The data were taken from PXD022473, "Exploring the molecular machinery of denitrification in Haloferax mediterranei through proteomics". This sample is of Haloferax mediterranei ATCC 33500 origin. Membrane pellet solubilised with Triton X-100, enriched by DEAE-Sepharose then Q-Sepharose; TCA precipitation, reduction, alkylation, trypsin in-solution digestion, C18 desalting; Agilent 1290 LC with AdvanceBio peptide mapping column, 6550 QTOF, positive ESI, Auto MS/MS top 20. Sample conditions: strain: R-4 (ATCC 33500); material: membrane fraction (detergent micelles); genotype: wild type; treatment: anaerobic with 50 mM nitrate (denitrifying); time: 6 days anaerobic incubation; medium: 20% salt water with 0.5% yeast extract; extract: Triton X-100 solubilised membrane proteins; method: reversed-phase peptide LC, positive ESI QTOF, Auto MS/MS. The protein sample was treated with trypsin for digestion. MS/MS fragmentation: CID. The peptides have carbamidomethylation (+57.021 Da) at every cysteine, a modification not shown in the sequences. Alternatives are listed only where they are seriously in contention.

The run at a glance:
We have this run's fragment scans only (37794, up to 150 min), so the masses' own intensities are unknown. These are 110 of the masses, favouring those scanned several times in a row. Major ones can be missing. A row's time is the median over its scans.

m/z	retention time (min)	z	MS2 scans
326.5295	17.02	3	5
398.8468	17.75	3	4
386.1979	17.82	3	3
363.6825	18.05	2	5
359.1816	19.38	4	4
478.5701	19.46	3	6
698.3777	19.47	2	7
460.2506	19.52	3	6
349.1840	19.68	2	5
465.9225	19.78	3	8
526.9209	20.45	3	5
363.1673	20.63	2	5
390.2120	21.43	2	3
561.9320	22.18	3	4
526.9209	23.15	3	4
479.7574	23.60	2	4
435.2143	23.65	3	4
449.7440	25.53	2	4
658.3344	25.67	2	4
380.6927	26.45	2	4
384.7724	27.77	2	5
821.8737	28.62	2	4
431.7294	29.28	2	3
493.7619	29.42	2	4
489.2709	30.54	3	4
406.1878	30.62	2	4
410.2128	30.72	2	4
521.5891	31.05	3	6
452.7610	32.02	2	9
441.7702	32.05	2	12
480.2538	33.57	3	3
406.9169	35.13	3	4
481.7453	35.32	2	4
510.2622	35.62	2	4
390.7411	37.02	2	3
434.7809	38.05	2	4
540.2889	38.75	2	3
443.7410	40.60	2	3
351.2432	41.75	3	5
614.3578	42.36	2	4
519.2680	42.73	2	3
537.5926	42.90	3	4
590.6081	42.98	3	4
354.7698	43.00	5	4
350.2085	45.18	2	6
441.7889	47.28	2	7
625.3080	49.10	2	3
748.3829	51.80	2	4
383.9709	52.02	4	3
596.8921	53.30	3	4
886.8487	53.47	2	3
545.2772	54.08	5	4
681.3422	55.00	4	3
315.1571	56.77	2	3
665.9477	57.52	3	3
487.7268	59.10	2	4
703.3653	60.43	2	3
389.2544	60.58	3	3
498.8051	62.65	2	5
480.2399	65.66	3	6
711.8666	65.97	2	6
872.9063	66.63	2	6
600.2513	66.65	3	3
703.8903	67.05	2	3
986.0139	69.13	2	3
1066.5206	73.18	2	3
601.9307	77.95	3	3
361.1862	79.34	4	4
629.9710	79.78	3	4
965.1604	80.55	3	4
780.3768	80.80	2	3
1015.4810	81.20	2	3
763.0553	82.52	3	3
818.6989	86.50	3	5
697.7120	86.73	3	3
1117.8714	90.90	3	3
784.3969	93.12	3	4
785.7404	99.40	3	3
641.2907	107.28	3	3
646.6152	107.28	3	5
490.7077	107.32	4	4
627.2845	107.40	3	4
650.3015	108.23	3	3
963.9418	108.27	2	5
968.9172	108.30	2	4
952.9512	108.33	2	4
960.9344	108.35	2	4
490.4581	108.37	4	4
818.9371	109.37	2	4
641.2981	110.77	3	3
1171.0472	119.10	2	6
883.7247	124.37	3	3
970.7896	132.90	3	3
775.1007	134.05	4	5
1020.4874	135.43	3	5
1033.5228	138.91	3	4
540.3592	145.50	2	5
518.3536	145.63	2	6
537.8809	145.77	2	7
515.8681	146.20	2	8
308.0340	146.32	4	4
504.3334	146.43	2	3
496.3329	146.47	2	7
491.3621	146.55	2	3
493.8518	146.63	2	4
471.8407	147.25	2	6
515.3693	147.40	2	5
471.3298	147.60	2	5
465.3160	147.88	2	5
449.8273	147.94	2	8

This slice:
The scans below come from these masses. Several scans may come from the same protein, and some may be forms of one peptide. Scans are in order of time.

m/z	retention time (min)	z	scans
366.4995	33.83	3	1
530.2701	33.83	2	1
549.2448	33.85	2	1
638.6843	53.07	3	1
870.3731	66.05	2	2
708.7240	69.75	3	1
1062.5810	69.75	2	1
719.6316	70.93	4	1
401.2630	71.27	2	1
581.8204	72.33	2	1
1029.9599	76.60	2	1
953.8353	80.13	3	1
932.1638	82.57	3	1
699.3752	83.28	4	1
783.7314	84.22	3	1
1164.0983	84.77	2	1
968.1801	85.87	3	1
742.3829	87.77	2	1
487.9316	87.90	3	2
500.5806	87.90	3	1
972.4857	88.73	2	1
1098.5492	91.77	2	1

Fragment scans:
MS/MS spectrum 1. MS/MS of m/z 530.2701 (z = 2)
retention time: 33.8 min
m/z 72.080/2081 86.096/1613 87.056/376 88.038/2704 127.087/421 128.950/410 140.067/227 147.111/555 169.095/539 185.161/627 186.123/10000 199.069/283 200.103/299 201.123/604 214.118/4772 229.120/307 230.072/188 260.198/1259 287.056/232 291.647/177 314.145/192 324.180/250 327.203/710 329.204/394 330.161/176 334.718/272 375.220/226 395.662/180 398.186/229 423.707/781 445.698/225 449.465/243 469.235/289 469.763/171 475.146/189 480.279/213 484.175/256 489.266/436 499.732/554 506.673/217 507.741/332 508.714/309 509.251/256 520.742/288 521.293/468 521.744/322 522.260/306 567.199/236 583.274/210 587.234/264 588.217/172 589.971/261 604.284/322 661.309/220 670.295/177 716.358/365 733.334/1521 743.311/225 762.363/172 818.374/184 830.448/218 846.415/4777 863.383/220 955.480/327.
Sequences that fit:
* NVIDENDIK (99%)
Matched peaks:
ion	m/z
immonium V	72.080
immonium L/I	86.096
a1	87.056
immonium D	88.038
y1	147.111
a2	186.123
int. ID-28	201.123
b2	214.118
int. ID	229.120
y2	260.198
b3	327.203
y3	375.220
y7(2+)	423.707
y4	489.266
y6	733.334
y7	846.415

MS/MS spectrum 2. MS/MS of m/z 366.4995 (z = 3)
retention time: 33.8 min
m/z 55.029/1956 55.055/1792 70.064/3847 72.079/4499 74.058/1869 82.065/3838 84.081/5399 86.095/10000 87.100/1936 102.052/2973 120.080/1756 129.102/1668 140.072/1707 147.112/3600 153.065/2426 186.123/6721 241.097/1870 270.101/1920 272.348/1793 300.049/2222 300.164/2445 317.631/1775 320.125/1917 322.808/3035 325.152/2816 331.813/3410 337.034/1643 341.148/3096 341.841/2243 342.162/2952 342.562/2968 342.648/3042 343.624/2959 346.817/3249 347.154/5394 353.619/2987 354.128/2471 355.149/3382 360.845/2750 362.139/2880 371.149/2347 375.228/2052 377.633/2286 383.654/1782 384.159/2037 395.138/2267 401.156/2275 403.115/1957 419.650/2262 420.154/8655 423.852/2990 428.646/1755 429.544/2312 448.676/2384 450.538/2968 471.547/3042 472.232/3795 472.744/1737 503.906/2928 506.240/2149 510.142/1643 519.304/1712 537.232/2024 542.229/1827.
Sequences that fit: no confident match

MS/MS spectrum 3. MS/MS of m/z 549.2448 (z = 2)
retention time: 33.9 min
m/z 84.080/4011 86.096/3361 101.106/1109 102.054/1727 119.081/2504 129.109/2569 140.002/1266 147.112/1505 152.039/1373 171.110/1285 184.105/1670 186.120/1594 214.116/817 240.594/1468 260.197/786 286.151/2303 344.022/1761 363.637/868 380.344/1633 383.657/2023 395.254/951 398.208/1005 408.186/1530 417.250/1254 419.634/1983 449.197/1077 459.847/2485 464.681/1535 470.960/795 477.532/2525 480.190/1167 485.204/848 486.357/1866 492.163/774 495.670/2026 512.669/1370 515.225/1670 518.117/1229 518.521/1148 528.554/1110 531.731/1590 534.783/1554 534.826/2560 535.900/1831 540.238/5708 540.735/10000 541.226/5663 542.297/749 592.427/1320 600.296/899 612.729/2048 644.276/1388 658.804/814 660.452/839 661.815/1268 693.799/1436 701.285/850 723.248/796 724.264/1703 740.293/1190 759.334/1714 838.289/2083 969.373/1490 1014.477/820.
Sequences that fit: unknown

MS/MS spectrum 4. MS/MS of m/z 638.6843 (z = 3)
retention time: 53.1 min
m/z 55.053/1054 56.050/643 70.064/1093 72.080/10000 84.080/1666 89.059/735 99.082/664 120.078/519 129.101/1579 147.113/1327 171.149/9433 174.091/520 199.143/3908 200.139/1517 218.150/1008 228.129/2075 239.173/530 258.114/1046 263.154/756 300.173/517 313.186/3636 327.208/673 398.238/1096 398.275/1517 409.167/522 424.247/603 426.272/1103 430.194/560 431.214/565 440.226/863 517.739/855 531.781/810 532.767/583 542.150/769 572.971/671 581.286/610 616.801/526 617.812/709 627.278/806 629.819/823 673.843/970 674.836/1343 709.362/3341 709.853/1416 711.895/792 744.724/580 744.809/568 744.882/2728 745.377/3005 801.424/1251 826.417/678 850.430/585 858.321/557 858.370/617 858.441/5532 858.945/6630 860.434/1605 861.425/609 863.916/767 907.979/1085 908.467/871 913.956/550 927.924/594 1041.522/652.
Sequences that fit:
* VVNLAASGDVKPSDITEAK (99%)
Matched peaks:
ion	m/z
immonium P	70.064
immonium V	72.080
immonium K-17	84.080
y1-18	129.101
y1	147.113
a2	171.149
b2	199.143
y2-18	200.139
y2	218.150
b3	313.186
int. VNLA	398.238
a4	398.275
b4	426.272
y4-17	431.214
y13(2+)	673.843
y14(2+)	709.362
y15(2+)	744.882
y7-18	745.377
y16(2+)	801.424
y17(2+)	858.441
y17(2+) iso1	858.945
y8	860.434
y18(2+)	907.979

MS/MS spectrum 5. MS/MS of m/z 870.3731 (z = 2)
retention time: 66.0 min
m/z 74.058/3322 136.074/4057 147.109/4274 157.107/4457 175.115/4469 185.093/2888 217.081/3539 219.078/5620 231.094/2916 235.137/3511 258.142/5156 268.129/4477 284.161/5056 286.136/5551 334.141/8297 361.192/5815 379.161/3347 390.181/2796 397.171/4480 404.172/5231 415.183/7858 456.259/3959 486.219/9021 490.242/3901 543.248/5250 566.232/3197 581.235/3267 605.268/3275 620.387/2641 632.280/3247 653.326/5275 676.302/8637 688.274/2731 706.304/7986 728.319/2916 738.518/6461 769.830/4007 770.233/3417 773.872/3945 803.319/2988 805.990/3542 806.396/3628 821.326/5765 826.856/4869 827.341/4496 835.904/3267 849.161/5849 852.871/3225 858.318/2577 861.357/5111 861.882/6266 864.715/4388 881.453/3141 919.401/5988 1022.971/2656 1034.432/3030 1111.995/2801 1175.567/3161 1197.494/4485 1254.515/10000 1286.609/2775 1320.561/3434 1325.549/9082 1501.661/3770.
Sequences that fit:
* SPTEAGYDGWADEWR (99%)
Matched peaks:
ion	m/z
immonium Y	136.074
y1-18	157.107
b2	185.093
a3	258.142
b3-18	268.129
b3	286.136
y2	361.192
b4-18	397.171
b4	415.183
b5	486.219
y3	490.242
b6	543.248
y4	605.268
y5	676.302
b7	706.304
b8-18	803.319
b8	821.326
y14(2+)	826.856
prec-18(2+)	861.357
y7	919.401
y8	1034.432
y9	1197.494
y10	1254.515
y11	1325.549

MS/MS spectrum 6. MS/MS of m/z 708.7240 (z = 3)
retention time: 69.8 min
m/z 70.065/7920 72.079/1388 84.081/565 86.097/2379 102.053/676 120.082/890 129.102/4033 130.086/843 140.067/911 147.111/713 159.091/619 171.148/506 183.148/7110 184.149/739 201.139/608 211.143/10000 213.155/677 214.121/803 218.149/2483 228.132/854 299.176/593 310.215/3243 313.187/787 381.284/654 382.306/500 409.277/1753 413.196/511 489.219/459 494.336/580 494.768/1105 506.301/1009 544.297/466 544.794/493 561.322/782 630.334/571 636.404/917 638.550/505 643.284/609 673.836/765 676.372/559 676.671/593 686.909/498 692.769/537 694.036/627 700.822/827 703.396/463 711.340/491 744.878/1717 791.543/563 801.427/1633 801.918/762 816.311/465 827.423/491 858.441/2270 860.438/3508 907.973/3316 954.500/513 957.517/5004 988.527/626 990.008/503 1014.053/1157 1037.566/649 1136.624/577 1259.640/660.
Relative to scan 4, this peptide measures about 210.12 Da heavier. The peaks in common include that scan's y1, y2, y8, y13(2+), y15(2+), y16(2+), y17(2+) and y18(2+). Moved by the same mass: that scan's b4 to 636.404 (b6 here).
Sequences that fit:
* PLVVNLAASGDVKPSDITEAK (99%)
Matched peaks:
ion	m/z
immonium P	70.065
immonium V	72.079
immonium K-17	84.081
immonium L/I	86.097
y1-18	129.102
y1-17	130.086
y1	147.111
a2	183.148
b2	211.143
y2	218.149
int. NL	228.132
b3	310.215
int. VVN	313.187
a4	381.284
b4	409.277
y9(2+)	494.768
b5-17	506.301
y10(2+)	544.297
y10(2+) iso1	544.794
y5	561.322
y12(2+)	630.334
b6	636.404
y13(2+)	673.836
y20(3+)	676.372
y15(2+)	744.878
y16(2+)	801.427
y17(2+)	858.441
y8	860.438
y18(2+)	907.973
y19(2+)	957.517
y9	988.527
y20(2+)	1014.053
b11	1037.566
b12	1136.624
y12	1259.640

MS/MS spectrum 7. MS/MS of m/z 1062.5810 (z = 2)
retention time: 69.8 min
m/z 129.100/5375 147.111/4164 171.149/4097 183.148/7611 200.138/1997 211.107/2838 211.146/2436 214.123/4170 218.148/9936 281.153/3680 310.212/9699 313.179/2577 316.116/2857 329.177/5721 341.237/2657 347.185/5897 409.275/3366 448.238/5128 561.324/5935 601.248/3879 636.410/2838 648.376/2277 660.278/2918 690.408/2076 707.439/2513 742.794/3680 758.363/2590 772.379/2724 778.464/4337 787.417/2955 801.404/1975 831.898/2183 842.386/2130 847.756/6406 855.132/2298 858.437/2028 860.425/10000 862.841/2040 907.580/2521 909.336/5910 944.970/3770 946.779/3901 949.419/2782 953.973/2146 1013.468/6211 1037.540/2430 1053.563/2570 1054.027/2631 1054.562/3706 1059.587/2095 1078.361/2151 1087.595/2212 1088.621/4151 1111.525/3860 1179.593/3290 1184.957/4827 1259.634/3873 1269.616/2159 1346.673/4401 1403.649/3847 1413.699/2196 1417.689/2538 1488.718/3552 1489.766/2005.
The same neutral mass as scan 6, in a different charge state and at about the same time. Shared peaks include that scan's b4, b6, y1, y2, y5, y8, y12 and y17(2+).
Sequences that fit:
* PLVVNLAASGDVKPSDITEAK (99%)
Matched peaks:
ion	m/z
y1-18	129.100
y1	147.111
a2	183.148
y2-18	200.138
b2	211.146
y2	218.148
b3	310.212
y3-18	329.177
y3	347.185
b4	409.275
y4	448.238
y5	561.324
b6	636.410
b7-17	690.408
b7	707.439
b8	778.464
y16(2+)	801.404
y17(2+)	858.437
y8	860.425
b11	1037.540
prec-18(2+)	1053.563
y10	1087.595
y12	1259.634
y13	1346.673
y14	1417.689
y15	1488.718

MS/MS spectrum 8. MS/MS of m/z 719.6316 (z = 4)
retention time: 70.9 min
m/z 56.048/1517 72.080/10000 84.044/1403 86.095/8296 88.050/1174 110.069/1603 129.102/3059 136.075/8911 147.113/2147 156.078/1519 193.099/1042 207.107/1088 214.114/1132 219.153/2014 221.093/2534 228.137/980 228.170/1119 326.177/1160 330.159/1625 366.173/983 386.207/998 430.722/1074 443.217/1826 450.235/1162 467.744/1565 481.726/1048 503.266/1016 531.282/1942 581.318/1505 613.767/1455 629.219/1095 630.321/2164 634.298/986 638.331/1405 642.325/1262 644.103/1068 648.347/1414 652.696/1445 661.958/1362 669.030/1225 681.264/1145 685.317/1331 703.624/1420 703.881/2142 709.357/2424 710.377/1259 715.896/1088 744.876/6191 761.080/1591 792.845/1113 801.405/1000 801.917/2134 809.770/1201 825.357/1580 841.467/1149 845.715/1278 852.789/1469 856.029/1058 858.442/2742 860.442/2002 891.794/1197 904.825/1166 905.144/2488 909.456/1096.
Against scan 6, the neutral mass is about 751.35 Da heavier. The peaks in common include scan 6's y1, y8, y12(2+), y15(2+) and y17(2+).
Sequences that fit:
* YGVEM(ox)RPLVVNLAASGDVKPSDITEAK (90%)
Matched peaks:
ion	m/z
immonium V	72.080
immonium E-18	84.044
immonium L/I	86.095
y1-18	129.102
immonium Y	136.075
y1	147.113
a2	193.099
b2	221.093
int. VK	228.170
y8(2+)	430.722
b9(2+)	531.282
y12(2+)	630.321
y14(2+)	709.357
y15(2+)	744.876
y23(3+)	809.770
y24(3+)	852.789
y17(2+)	858.442
y8	860.442
y26(3+)	904.825

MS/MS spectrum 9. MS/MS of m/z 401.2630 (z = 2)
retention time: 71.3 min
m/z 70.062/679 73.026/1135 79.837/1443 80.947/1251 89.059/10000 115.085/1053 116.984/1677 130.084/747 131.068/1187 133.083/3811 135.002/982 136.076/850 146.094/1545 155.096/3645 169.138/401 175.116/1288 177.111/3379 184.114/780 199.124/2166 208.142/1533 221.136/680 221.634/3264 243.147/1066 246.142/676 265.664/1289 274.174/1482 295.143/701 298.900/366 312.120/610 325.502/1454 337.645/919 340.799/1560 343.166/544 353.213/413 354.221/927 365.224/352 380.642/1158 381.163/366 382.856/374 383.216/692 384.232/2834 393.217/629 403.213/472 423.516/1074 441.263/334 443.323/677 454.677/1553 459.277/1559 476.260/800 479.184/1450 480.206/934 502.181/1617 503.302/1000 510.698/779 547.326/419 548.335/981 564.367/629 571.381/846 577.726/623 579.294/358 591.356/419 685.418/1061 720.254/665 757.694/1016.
Sequences that fit: not identified

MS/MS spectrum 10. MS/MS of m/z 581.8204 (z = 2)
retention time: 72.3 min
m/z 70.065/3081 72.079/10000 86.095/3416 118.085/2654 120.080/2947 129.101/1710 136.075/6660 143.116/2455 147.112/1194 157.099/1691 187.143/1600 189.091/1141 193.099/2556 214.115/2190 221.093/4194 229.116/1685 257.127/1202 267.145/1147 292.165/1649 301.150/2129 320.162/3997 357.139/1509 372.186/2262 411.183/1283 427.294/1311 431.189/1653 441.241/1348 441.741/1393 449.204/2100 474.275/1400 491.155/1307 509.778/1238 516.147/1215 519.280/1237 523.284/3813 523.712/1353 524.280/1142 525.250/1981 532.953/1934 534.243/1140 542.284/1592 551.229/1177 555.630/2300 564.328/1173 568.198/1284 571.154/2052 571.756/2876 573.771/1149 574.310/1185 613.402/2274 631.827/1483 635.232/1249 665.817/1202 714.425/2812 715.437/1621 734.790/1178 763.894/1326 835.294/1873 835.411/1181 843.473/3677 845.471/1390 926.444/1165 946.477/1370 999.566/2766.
Sequences that fit:
* YGVEMRPLVV (99%)
Matched peaks:
ion	m/z
immonium P	70.065
immonium V	72.079
immonium L/I	86.095
y1	118.085
int. GV-28	129.101
immonium Y	136.075
int. GV	157.099
a2	193.099
b2	221.093
a3	292.165
b3	320.162
y4	427.294
b4-18	431.189
b4	449.204
b9(2+)	523.284
y6	714.425
y7	843.473
b8	946.477
y9	999.566

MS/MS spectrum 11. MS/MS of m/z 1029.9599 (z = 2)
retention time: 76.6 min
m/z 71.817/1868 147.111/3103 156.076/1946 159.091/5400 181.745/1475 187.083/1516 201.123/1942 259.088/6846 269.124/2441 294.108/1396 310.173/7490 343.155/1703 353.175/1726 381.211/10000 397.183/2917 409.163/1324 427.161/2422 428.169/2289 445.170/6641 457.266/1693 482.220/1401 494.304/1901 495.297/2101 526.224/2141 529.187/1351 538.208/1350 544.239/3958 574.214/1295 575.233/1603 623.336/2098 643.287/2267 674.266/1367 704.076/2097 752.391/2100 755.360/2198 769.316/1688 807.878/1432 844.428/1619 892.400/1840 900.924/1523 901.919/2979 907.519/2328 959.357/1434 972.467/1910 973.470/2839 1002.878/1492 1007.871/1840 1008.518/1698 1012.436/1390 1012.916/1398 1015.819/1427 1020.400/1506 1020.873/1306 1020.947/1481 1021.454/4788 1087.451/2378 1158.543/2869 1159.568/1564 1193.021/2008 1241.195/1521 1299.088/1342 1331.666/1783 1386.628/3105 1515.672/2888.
Sequences that fit:
* EEWVENNWGYEEIAYK (99%)
Matched peaks:
ion	m/z
y1	147.111
immonium W	159.091
b2	259.088
y2	310.173
y3	381.211
b3-18	427.161
b3	445.170
y4	494.304
b4-18	526.224
b4	544.239
y5	623.336
y6	752.391
b6-18	769.316
y13(2+)	807.878
y14-17(2+)	892.400
y14(2+)	900.924
y8	972.467
prec-18(2+)	1020.947
prec-17(2+)	1021.454
b8	1087.451
y9	1158.543
y11	1386.628
y12	1515.672

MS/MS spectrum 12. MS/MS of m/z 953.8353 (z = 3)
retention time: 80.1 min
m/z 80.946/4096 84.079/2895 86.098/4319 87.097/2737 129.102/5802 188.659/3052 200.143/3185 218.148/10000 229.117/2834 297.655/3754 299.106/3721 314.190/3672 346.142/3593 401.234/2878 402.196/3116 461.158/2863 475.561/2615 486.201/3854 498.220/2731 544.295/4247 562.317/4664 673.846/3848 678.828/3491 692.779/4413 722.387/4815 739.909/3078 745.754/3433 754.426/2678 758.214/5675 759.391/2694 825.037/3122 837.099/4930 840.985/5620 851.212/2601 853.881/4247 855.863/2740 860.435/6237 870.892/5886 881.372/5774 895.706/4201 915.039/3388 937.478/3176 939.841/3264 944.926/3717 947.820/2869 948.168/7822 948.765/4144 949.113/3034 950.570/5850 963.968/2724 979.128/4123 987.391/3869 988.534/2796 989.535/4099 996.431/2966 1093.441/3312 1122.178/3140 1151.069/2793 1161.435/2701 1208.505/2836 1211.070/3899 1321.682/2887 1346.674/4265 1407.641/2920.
Against scan 6, this peptide measures about 735.33 Da heavier. Recurring here: that scan's y2, y8, y9, y10(2+) and y13(2+).
Sequences that fit:
* YGVEMRPLVVNLAASGDVKPSDITEAK (60%)
Matched peaks:
ion	m/z
immonium L/I	86.098
y1-18	129.102
y2	218.148
y10(2+)	544.295
y13(2+)	673.846
y8	860.435
prec-18(3+)	947.820
prec-17(3+)	948.168
y9	988.534
b25(2+)	1321.682
y13	1346.674

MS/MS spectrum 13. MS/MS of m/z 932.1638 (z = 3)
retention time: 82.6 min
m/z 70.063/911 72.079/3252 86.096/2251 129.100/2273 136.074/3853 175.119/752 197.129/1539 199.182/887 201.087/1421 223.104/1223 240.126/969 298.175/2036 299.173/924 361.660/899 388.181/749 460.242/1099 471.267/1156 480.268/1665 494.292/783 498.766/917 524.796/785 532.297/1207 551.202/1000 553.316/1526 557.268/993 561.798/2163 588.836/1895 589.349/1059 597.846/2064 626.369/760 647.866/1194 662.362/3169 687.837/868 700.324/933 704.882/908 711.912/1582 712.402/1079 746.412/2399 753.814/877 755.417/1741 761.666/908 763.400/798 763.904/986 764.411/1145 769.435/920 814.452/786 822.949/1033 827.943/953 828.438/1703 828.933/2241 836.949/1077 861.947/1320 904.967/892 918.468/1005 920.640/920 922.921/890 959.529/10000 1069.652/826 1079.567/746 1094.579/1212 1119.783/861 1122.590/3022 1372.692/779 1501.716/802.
Sequences that fit: unassigned

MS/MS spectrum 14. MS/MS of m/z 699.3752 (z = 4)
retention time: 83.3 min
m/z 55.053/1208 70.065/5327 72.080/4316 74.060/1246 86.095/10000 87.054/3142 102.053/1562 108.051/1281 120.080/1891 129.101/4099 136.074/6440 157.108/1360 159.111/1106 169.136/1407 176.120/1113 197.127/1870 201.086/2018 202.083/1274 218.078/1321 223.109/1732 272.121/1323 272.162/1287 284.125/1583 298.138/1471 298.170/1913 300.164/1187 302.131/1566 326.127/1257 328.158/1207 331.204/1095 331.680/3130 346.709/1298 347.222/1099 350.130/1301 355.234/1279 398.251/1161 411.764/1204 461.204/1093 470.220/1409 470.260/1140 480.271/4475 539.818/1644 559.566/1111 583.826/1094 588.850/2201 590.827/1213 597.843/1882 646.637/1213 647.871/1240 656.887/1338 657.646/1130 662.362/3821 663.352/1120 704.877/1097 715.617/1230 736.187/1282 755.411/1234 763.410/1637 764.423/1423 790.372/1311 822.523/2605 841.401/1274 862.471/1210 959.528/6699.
Sequences that fit: unknown

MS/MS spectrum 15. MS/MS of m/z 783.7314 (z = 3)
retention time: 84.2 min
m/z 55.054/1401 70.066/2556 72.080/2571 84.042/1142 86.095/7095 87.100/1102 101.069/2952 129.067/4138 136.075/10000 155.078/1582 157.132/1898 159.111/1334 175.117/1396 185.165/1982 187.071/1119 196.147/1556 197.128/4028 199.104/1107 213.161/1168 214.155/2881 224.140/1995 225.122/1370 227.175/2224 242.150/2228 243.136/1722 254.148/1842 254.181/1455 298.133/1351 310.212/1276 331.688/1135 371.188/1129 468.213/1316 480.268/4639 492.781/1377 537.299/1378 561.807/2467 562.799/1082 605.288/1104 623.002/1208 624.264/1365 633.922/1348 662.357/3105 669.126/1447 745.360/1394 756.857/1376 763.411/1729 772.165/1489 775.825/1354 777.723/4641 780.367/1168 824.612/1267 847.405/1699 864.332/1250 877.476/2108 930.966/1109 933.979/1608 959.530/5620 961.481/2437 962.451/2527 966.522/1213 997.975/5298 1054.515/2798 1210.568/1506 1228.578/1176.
Sequences that fit:
* QLIAETAVESYYPVTPYAGVR with a sodium ion in place of a proton (+21.982 Da) (unlocalised) (40%)
Matched peaks:
ion	m/z
immonium P	70.066
immonium V	72.080
immonium L/I	86.095
immonium L/I iso1	87.100
a1	101.069
int. AG	129.067
immonium Y	136.075
y1	175.117
int. PV	197.128
a2	214.155
b2-18	224.140
b2-17	225.122
int. LI	227.175
b2	242.150
y6(2+)	331.688
y9(2+)	480.268
b5-18	537.299
y10(2+)	561.807
y6	662.357
y7	763.411
prec-18(3+)	777.723
y15(2+)	847.405
y9	959.530
y17(2+)	962.451
y18(2+)	997.975
y19(2+)	1054.515
b11-17	1210.568

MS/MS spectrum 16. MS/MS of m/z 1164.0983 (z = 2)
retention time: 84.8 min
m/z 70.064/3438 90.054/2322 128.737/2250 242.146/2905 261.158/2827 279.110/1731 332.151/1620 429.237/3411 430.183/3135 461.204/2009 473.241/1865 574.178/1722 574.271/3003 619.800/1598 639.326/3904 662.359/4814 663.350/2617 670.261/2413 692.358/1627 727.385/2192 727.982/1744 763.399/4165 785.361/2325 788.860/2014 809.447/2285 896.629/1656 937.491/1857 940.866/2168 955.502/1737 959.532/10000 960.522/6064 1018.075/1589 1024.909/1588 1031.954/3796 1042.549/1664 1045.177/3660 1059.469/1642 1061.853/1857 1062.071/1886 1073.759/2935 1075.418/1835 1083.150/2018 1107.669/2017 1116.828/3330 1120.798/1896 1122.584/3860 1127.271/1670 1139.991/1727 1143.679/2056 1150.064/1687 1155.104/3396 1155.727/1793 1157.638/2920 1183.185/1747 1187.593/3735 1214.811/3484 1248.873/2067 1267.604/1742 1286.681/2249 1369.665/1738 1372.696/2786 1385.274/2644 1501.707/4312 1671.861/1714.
Sequences that fit:
* QLIAETAVESYYPVTPYAGVR (99%)
Matched peaks:
ion	m/z
immonium P	70.064
b2	242.146
b6-17	639.326
y6	662.359
b7	727.385
y7	763.399
b8-17	809.447
b9-18	937.491
b9	955.502
y9	959.532
b10	1042.549
y10	1122.584
prec-18(2+)	1155.104
b11-18	1187.593
y12	1372.696
y13	1501.707
y15	1671.861

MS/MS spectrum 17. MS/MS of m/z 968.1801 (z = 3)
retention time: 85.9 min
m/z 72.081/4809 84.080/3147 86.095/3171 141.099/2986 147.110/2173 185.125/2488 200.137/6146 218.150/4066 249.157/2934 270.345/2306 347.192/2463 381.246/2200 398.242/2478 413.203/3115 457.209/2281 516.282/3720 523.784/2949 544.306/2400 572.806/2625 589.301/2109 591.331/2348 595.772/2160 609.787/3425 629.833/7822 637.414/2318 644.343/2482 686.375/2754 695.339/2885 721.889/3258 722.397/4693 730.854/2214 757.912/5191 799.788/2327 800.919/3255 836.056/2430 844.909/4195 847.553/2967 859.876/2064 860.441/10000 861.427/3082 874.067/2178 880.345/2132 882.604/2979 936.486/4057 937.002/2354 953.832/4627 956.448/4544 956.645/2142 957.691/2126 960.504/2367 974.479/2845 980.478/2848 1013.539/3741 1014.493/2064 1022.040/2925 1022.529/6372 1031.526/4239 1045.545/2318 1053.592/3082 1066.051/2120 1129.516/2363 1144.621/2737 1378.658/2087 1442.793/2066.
Sequences that fit:
* YGVEMRPLVVNLAASGDVK(carb)PSDITEAK (40%)
Matched peaks:
ion	m/z
immonium V	72.081
immonium K-17	84.080
immonium L/I	86.095
y1	147.110
y2-18	200.137
y2	218.150
y3	347.192
int. VNLA	398.242
int. PSDI	413.203
y5-17	544.306
b10(2+)	572.806
b11(2+)	629.833
b12(2+)	686.375
y13(2+)	695.339
b13(2+)	721.889
y14(2+)	730.854
b15(2+)	800.919
y8	860.441
b18(2+)	936.486
y9-18	1013.539
y9-17	1014.493
b19(2+)	1022.040
y9	1031.526
b9	1045.545
b10	1144.621
b13	1442.793

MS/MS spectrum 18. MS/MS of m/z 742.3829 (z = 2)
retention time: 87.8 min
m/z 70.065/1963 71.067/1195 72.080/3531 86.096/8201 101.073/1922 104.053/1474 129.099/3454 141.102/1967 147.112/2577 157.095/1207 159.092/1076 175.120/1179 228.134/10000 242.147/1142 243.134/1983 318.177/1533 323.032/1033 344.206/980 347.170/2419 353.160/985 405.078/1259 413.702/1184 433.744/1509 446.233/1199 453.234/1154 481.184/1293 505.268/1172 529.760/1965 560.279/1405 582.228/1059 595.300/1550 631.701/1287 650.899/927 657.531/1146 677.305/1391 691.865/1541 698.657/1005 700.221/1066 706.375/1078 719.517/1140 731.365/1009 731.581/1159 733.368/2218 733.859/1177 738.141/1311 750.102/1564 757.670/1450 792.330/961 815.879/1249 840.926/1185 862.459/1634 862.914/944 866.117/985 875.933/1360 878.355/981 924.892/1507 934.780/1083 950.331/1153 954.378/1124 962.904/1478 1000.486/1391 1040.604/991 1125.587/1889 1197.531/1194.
Sequences that fit:
* INMPTFEVVLGNK + a sodium ion in place of a proton (+21.982 Da) (site open) (30%)
Matched peaks:
ion	m/z
immonium P	70.065
immonium V	72.080
immonium L/I	86.096
immonium M	104.053
y1	147.112
b2	228.134
y3	318.177
prec-18(2+)	733.368
prec-17(2+)	733.859
y10	1125.587

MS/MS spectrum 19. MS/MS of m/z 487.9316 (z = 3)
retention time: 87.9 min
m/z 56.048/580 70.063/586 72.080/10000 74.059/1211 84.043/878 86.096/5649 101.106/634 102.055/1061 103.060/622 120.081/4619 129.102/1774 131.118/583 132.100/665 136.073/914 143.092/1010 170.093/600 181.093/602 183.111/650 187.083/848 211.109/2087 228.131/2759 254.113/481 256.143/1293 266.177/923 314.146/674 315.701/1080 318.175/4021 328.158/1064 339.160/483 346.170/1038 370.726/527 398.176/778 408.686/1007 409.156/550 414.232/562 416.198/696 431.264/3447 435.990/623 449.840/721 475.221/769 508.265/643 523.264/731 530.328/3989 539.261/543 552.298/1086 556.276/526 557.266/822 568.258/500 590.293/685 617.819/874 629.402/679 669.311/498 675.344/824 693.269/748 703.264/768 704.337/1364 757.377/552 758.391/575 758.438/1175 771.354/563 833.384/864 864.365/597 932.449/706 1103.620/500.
Sequences that fit:
* INMPTFEVVLGNK (99%)
Matched peaks:
ion	m/z
immonium P	70.063
immonium V	72.080
y1(2+)	74.059
immonium E-18	84.043
immonium L/I	86.096
immonium K	101.106
immonium E	102.055
immonium F	120.081
y1-18	129.102
b2-17	211.109
b2	228.131
y3	318.175
y7-18(2+)	370.726
y4-17	414.232
y4	431.264
y5	530.328
b5-18	539.261
y10(2+)	552.298
b5	557.266
y11(2+)	617.819
y6	629.402
b6	704.337
y7	758.438
b7	833.384
b8	932.449
y10	1103.620

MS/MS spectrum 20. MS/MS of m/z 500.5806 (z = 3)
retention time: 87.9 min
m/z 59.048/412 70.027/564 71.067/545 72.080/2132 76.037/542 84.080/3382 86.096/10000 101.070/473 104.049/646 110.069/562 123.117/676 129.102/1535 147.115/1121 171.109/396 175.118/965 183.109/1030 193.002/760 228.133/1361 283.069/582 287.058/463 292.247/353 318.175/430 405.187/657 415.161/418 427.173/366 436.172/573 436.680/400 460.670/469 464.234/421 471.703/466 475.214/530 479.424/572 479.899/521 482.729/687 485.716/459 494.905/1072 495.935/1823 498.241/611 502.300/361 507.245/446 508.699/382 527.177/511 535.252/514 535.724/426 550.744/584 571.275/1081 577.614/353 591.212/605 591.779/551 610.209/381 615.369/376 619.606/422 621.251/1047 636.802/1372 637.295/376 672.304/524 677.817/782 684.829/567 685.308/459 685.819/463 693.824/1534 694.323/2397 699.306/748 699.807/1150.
Sequences that fit:
* INMPTFEVVLGNK and a calcium ion in place of two protons (+37.947 Da), position not fixed by the fragments (30%)
Matched peaks:
ion	m/z
immonium V	72.080
immonium K-17	84.080
immonium L/I	86.096
y1-18	129.102
y1	147.115
b2	228.133
y3	318.175
prec-17(3+)	494.905
y10(2+)	571.275
y11(2+)	636.802
y12-18(2+)	684.829
y12-17(2+)	685.308
y12(2+)	693.824
y12(2+) iso1	694.323

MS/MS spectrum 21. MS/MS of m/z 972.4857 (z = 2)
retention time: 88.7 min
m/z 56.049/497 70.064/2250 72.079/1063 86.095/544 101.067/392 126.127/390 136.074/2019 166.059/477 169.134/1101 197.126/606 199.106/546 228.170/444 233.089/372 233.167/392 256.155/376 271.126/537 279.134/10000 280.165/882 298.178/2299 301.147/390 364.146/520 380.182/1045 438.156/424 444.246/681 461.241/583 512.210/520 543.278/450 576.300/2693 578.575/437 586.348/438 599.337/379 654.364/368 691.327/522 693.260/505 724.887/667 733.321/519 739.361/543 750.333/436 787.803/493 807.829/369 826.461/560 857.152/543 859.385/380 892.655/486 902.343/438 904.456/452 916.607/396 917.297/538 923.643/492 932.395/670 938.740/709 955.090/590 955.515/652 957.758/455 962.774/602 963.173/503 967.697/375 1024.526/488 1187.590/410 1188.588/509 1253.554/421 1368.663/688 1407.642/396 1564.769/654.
Compared with scan 16, the neutral mass is about 383.23 Da lighter. The peaks in common include that scan's b9. Moved by the same mass: scan 16's y6 to 279.134 (y2 here), y7 to 380.182 (y3 here), y9 to 576.300 (y5 here), y10 to 739.361 (y6 here).
Sequences that fit:
* QLIAETAVESYYPVTPY (80%)
Matched peaks:
ion	m/z
immonium P	70.064
immonium V	72.079
immonium L/I	86.095
immonium Y	136.074
int. PV-28	169.134
int. PV	197.126
int. TP	199.106
y2	279.134
y3	380.182
y4-18	461.241
y5	576.300
y6	739.361
b8	826.461
b9	955.515
b10-18	1024.526
b11-18	1187.590
b11-17	1188.588
b12	1368.663
b14	1564.769

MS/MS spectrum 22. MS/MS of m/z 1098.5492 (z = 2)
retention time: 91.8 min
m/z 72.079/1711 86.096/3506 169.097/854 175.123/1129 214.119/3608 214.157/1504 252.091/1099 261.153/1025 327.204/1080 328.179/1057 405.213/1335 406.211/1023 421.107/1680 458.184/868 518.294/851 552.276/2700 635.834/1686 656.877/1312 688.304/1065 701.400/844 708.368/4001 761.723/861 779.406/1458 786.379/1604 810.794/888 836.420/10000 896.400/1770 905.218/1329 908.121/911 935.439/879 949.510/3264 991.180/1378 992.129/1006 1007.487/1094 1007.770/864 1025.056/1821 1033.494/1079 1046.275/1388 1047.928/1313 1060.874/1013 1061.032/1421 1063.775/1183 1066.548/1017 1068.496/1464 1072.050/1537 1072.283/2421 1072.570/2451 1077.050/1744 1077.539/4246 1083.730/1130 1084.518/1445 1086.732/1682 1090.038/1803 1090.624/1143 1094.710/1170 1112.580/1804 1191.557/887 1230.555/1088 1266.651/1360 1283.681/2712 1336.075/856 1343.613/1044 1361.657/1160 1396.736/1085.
Relative to scan 1, this peptide measures about 1136.56 Da heavier. The peaks in common include scan 1's b2 and b3. Moved by the same mass: scan 1's y1 to 1283.681 (y11 here), y2 to 1396.736 (y12 here).
Sequences that fit:
* NVIDENDIK(carb)YIGAGVFETR (90%)
Matched peaks:
ion	m/z
immonium V	72.079
immonium L/I	86.096
b2	214.119
b3	327.204
y3	405.213
y4	552.276
y6	708.368
y7	779.406
y8	836.420
b8-17	896.400
y16(2+)	935.439
y9	949.510
b9	1084.518
prec-17(2+)	1090.038
y10	1112.580
b10-17	1230.555
y11-17	1266.651
y11	1283.681
y12	1396.736

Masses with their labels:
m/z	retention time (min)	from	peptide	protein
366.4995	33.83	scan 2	unknown	-
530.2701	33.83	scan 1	NVIDENDIK	znuA
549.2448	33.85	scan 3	unknown	-
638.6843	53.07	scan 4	VVNLAASGDVKPSDITEAK	znuA
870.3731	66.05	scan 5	SPTEAGYDGWADEWR	znuA
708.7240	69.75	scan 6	PLVVNLAASGDVKPSDITEAK	znuA
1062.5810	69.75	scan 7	PLVVNLAASGDVKPSDITEAK	znuA
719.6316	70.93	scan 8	YGVEM(ox)RPLVVNLAASGDVKPSDITEAK	znuA
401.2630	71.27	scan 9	unknown	-
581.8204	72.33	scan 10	YGVEMRPLVV	znuA
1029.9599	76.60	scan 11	EEWVENNWGYEEIAYK	znuA
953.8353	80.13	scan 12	YGVEMRPLVVNLAASGDVKPSDITEAK (uncertain)	znuA, if the peptide is right
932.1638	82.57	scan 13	unknown	-
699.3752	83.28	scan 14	unknown	-
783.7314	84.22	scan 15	QLIAETAVESYYPVTPYAGVR, carrying a sodium ion in place of a proton (+21.982 Da) at an undetermined site (only a guess)	znuA, if the peptide is right
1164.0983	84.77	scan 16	QLIAETAVESYYPVTPYAGVR	znuA
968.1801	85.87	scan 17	YGVEMRPLVVNLAASGDVK(carb)PSDITEAK (only a guess)	znuA, if the peptide is right
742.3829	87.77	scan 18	INMPTFEVVLGNK with a sodium ion in place of a proton (+21.982 Da) (unlocalised) (only a guess)	znuA, if the peptide is right
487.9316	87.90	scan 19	INMPTFEVVLGNK	znuA
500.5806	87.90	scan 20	INMPTFEVVLGNK, carrying a calcium ion in place of two protons (+37.947 Da) at an undetermined site (only a guess)	znuA, if the peptide is right
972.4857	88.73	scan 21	QLIAETAVESYYPVTPY (uncertain)	znuA, if the peptide is right
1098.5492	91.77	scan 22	NVIDENDIK(carb)YIGAGVFETR	znuA

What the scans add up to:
- Scans 1, 4, 5, 6, 7, 8, 10, 11, 16, 19 and 22: 10 peptides of Adhesin (znuA, I3R775). These scans cover residues 241-286 and 291-355 of its 358 residues. Scans 12, 15, 17, 18, 20 and 21 may belong here too.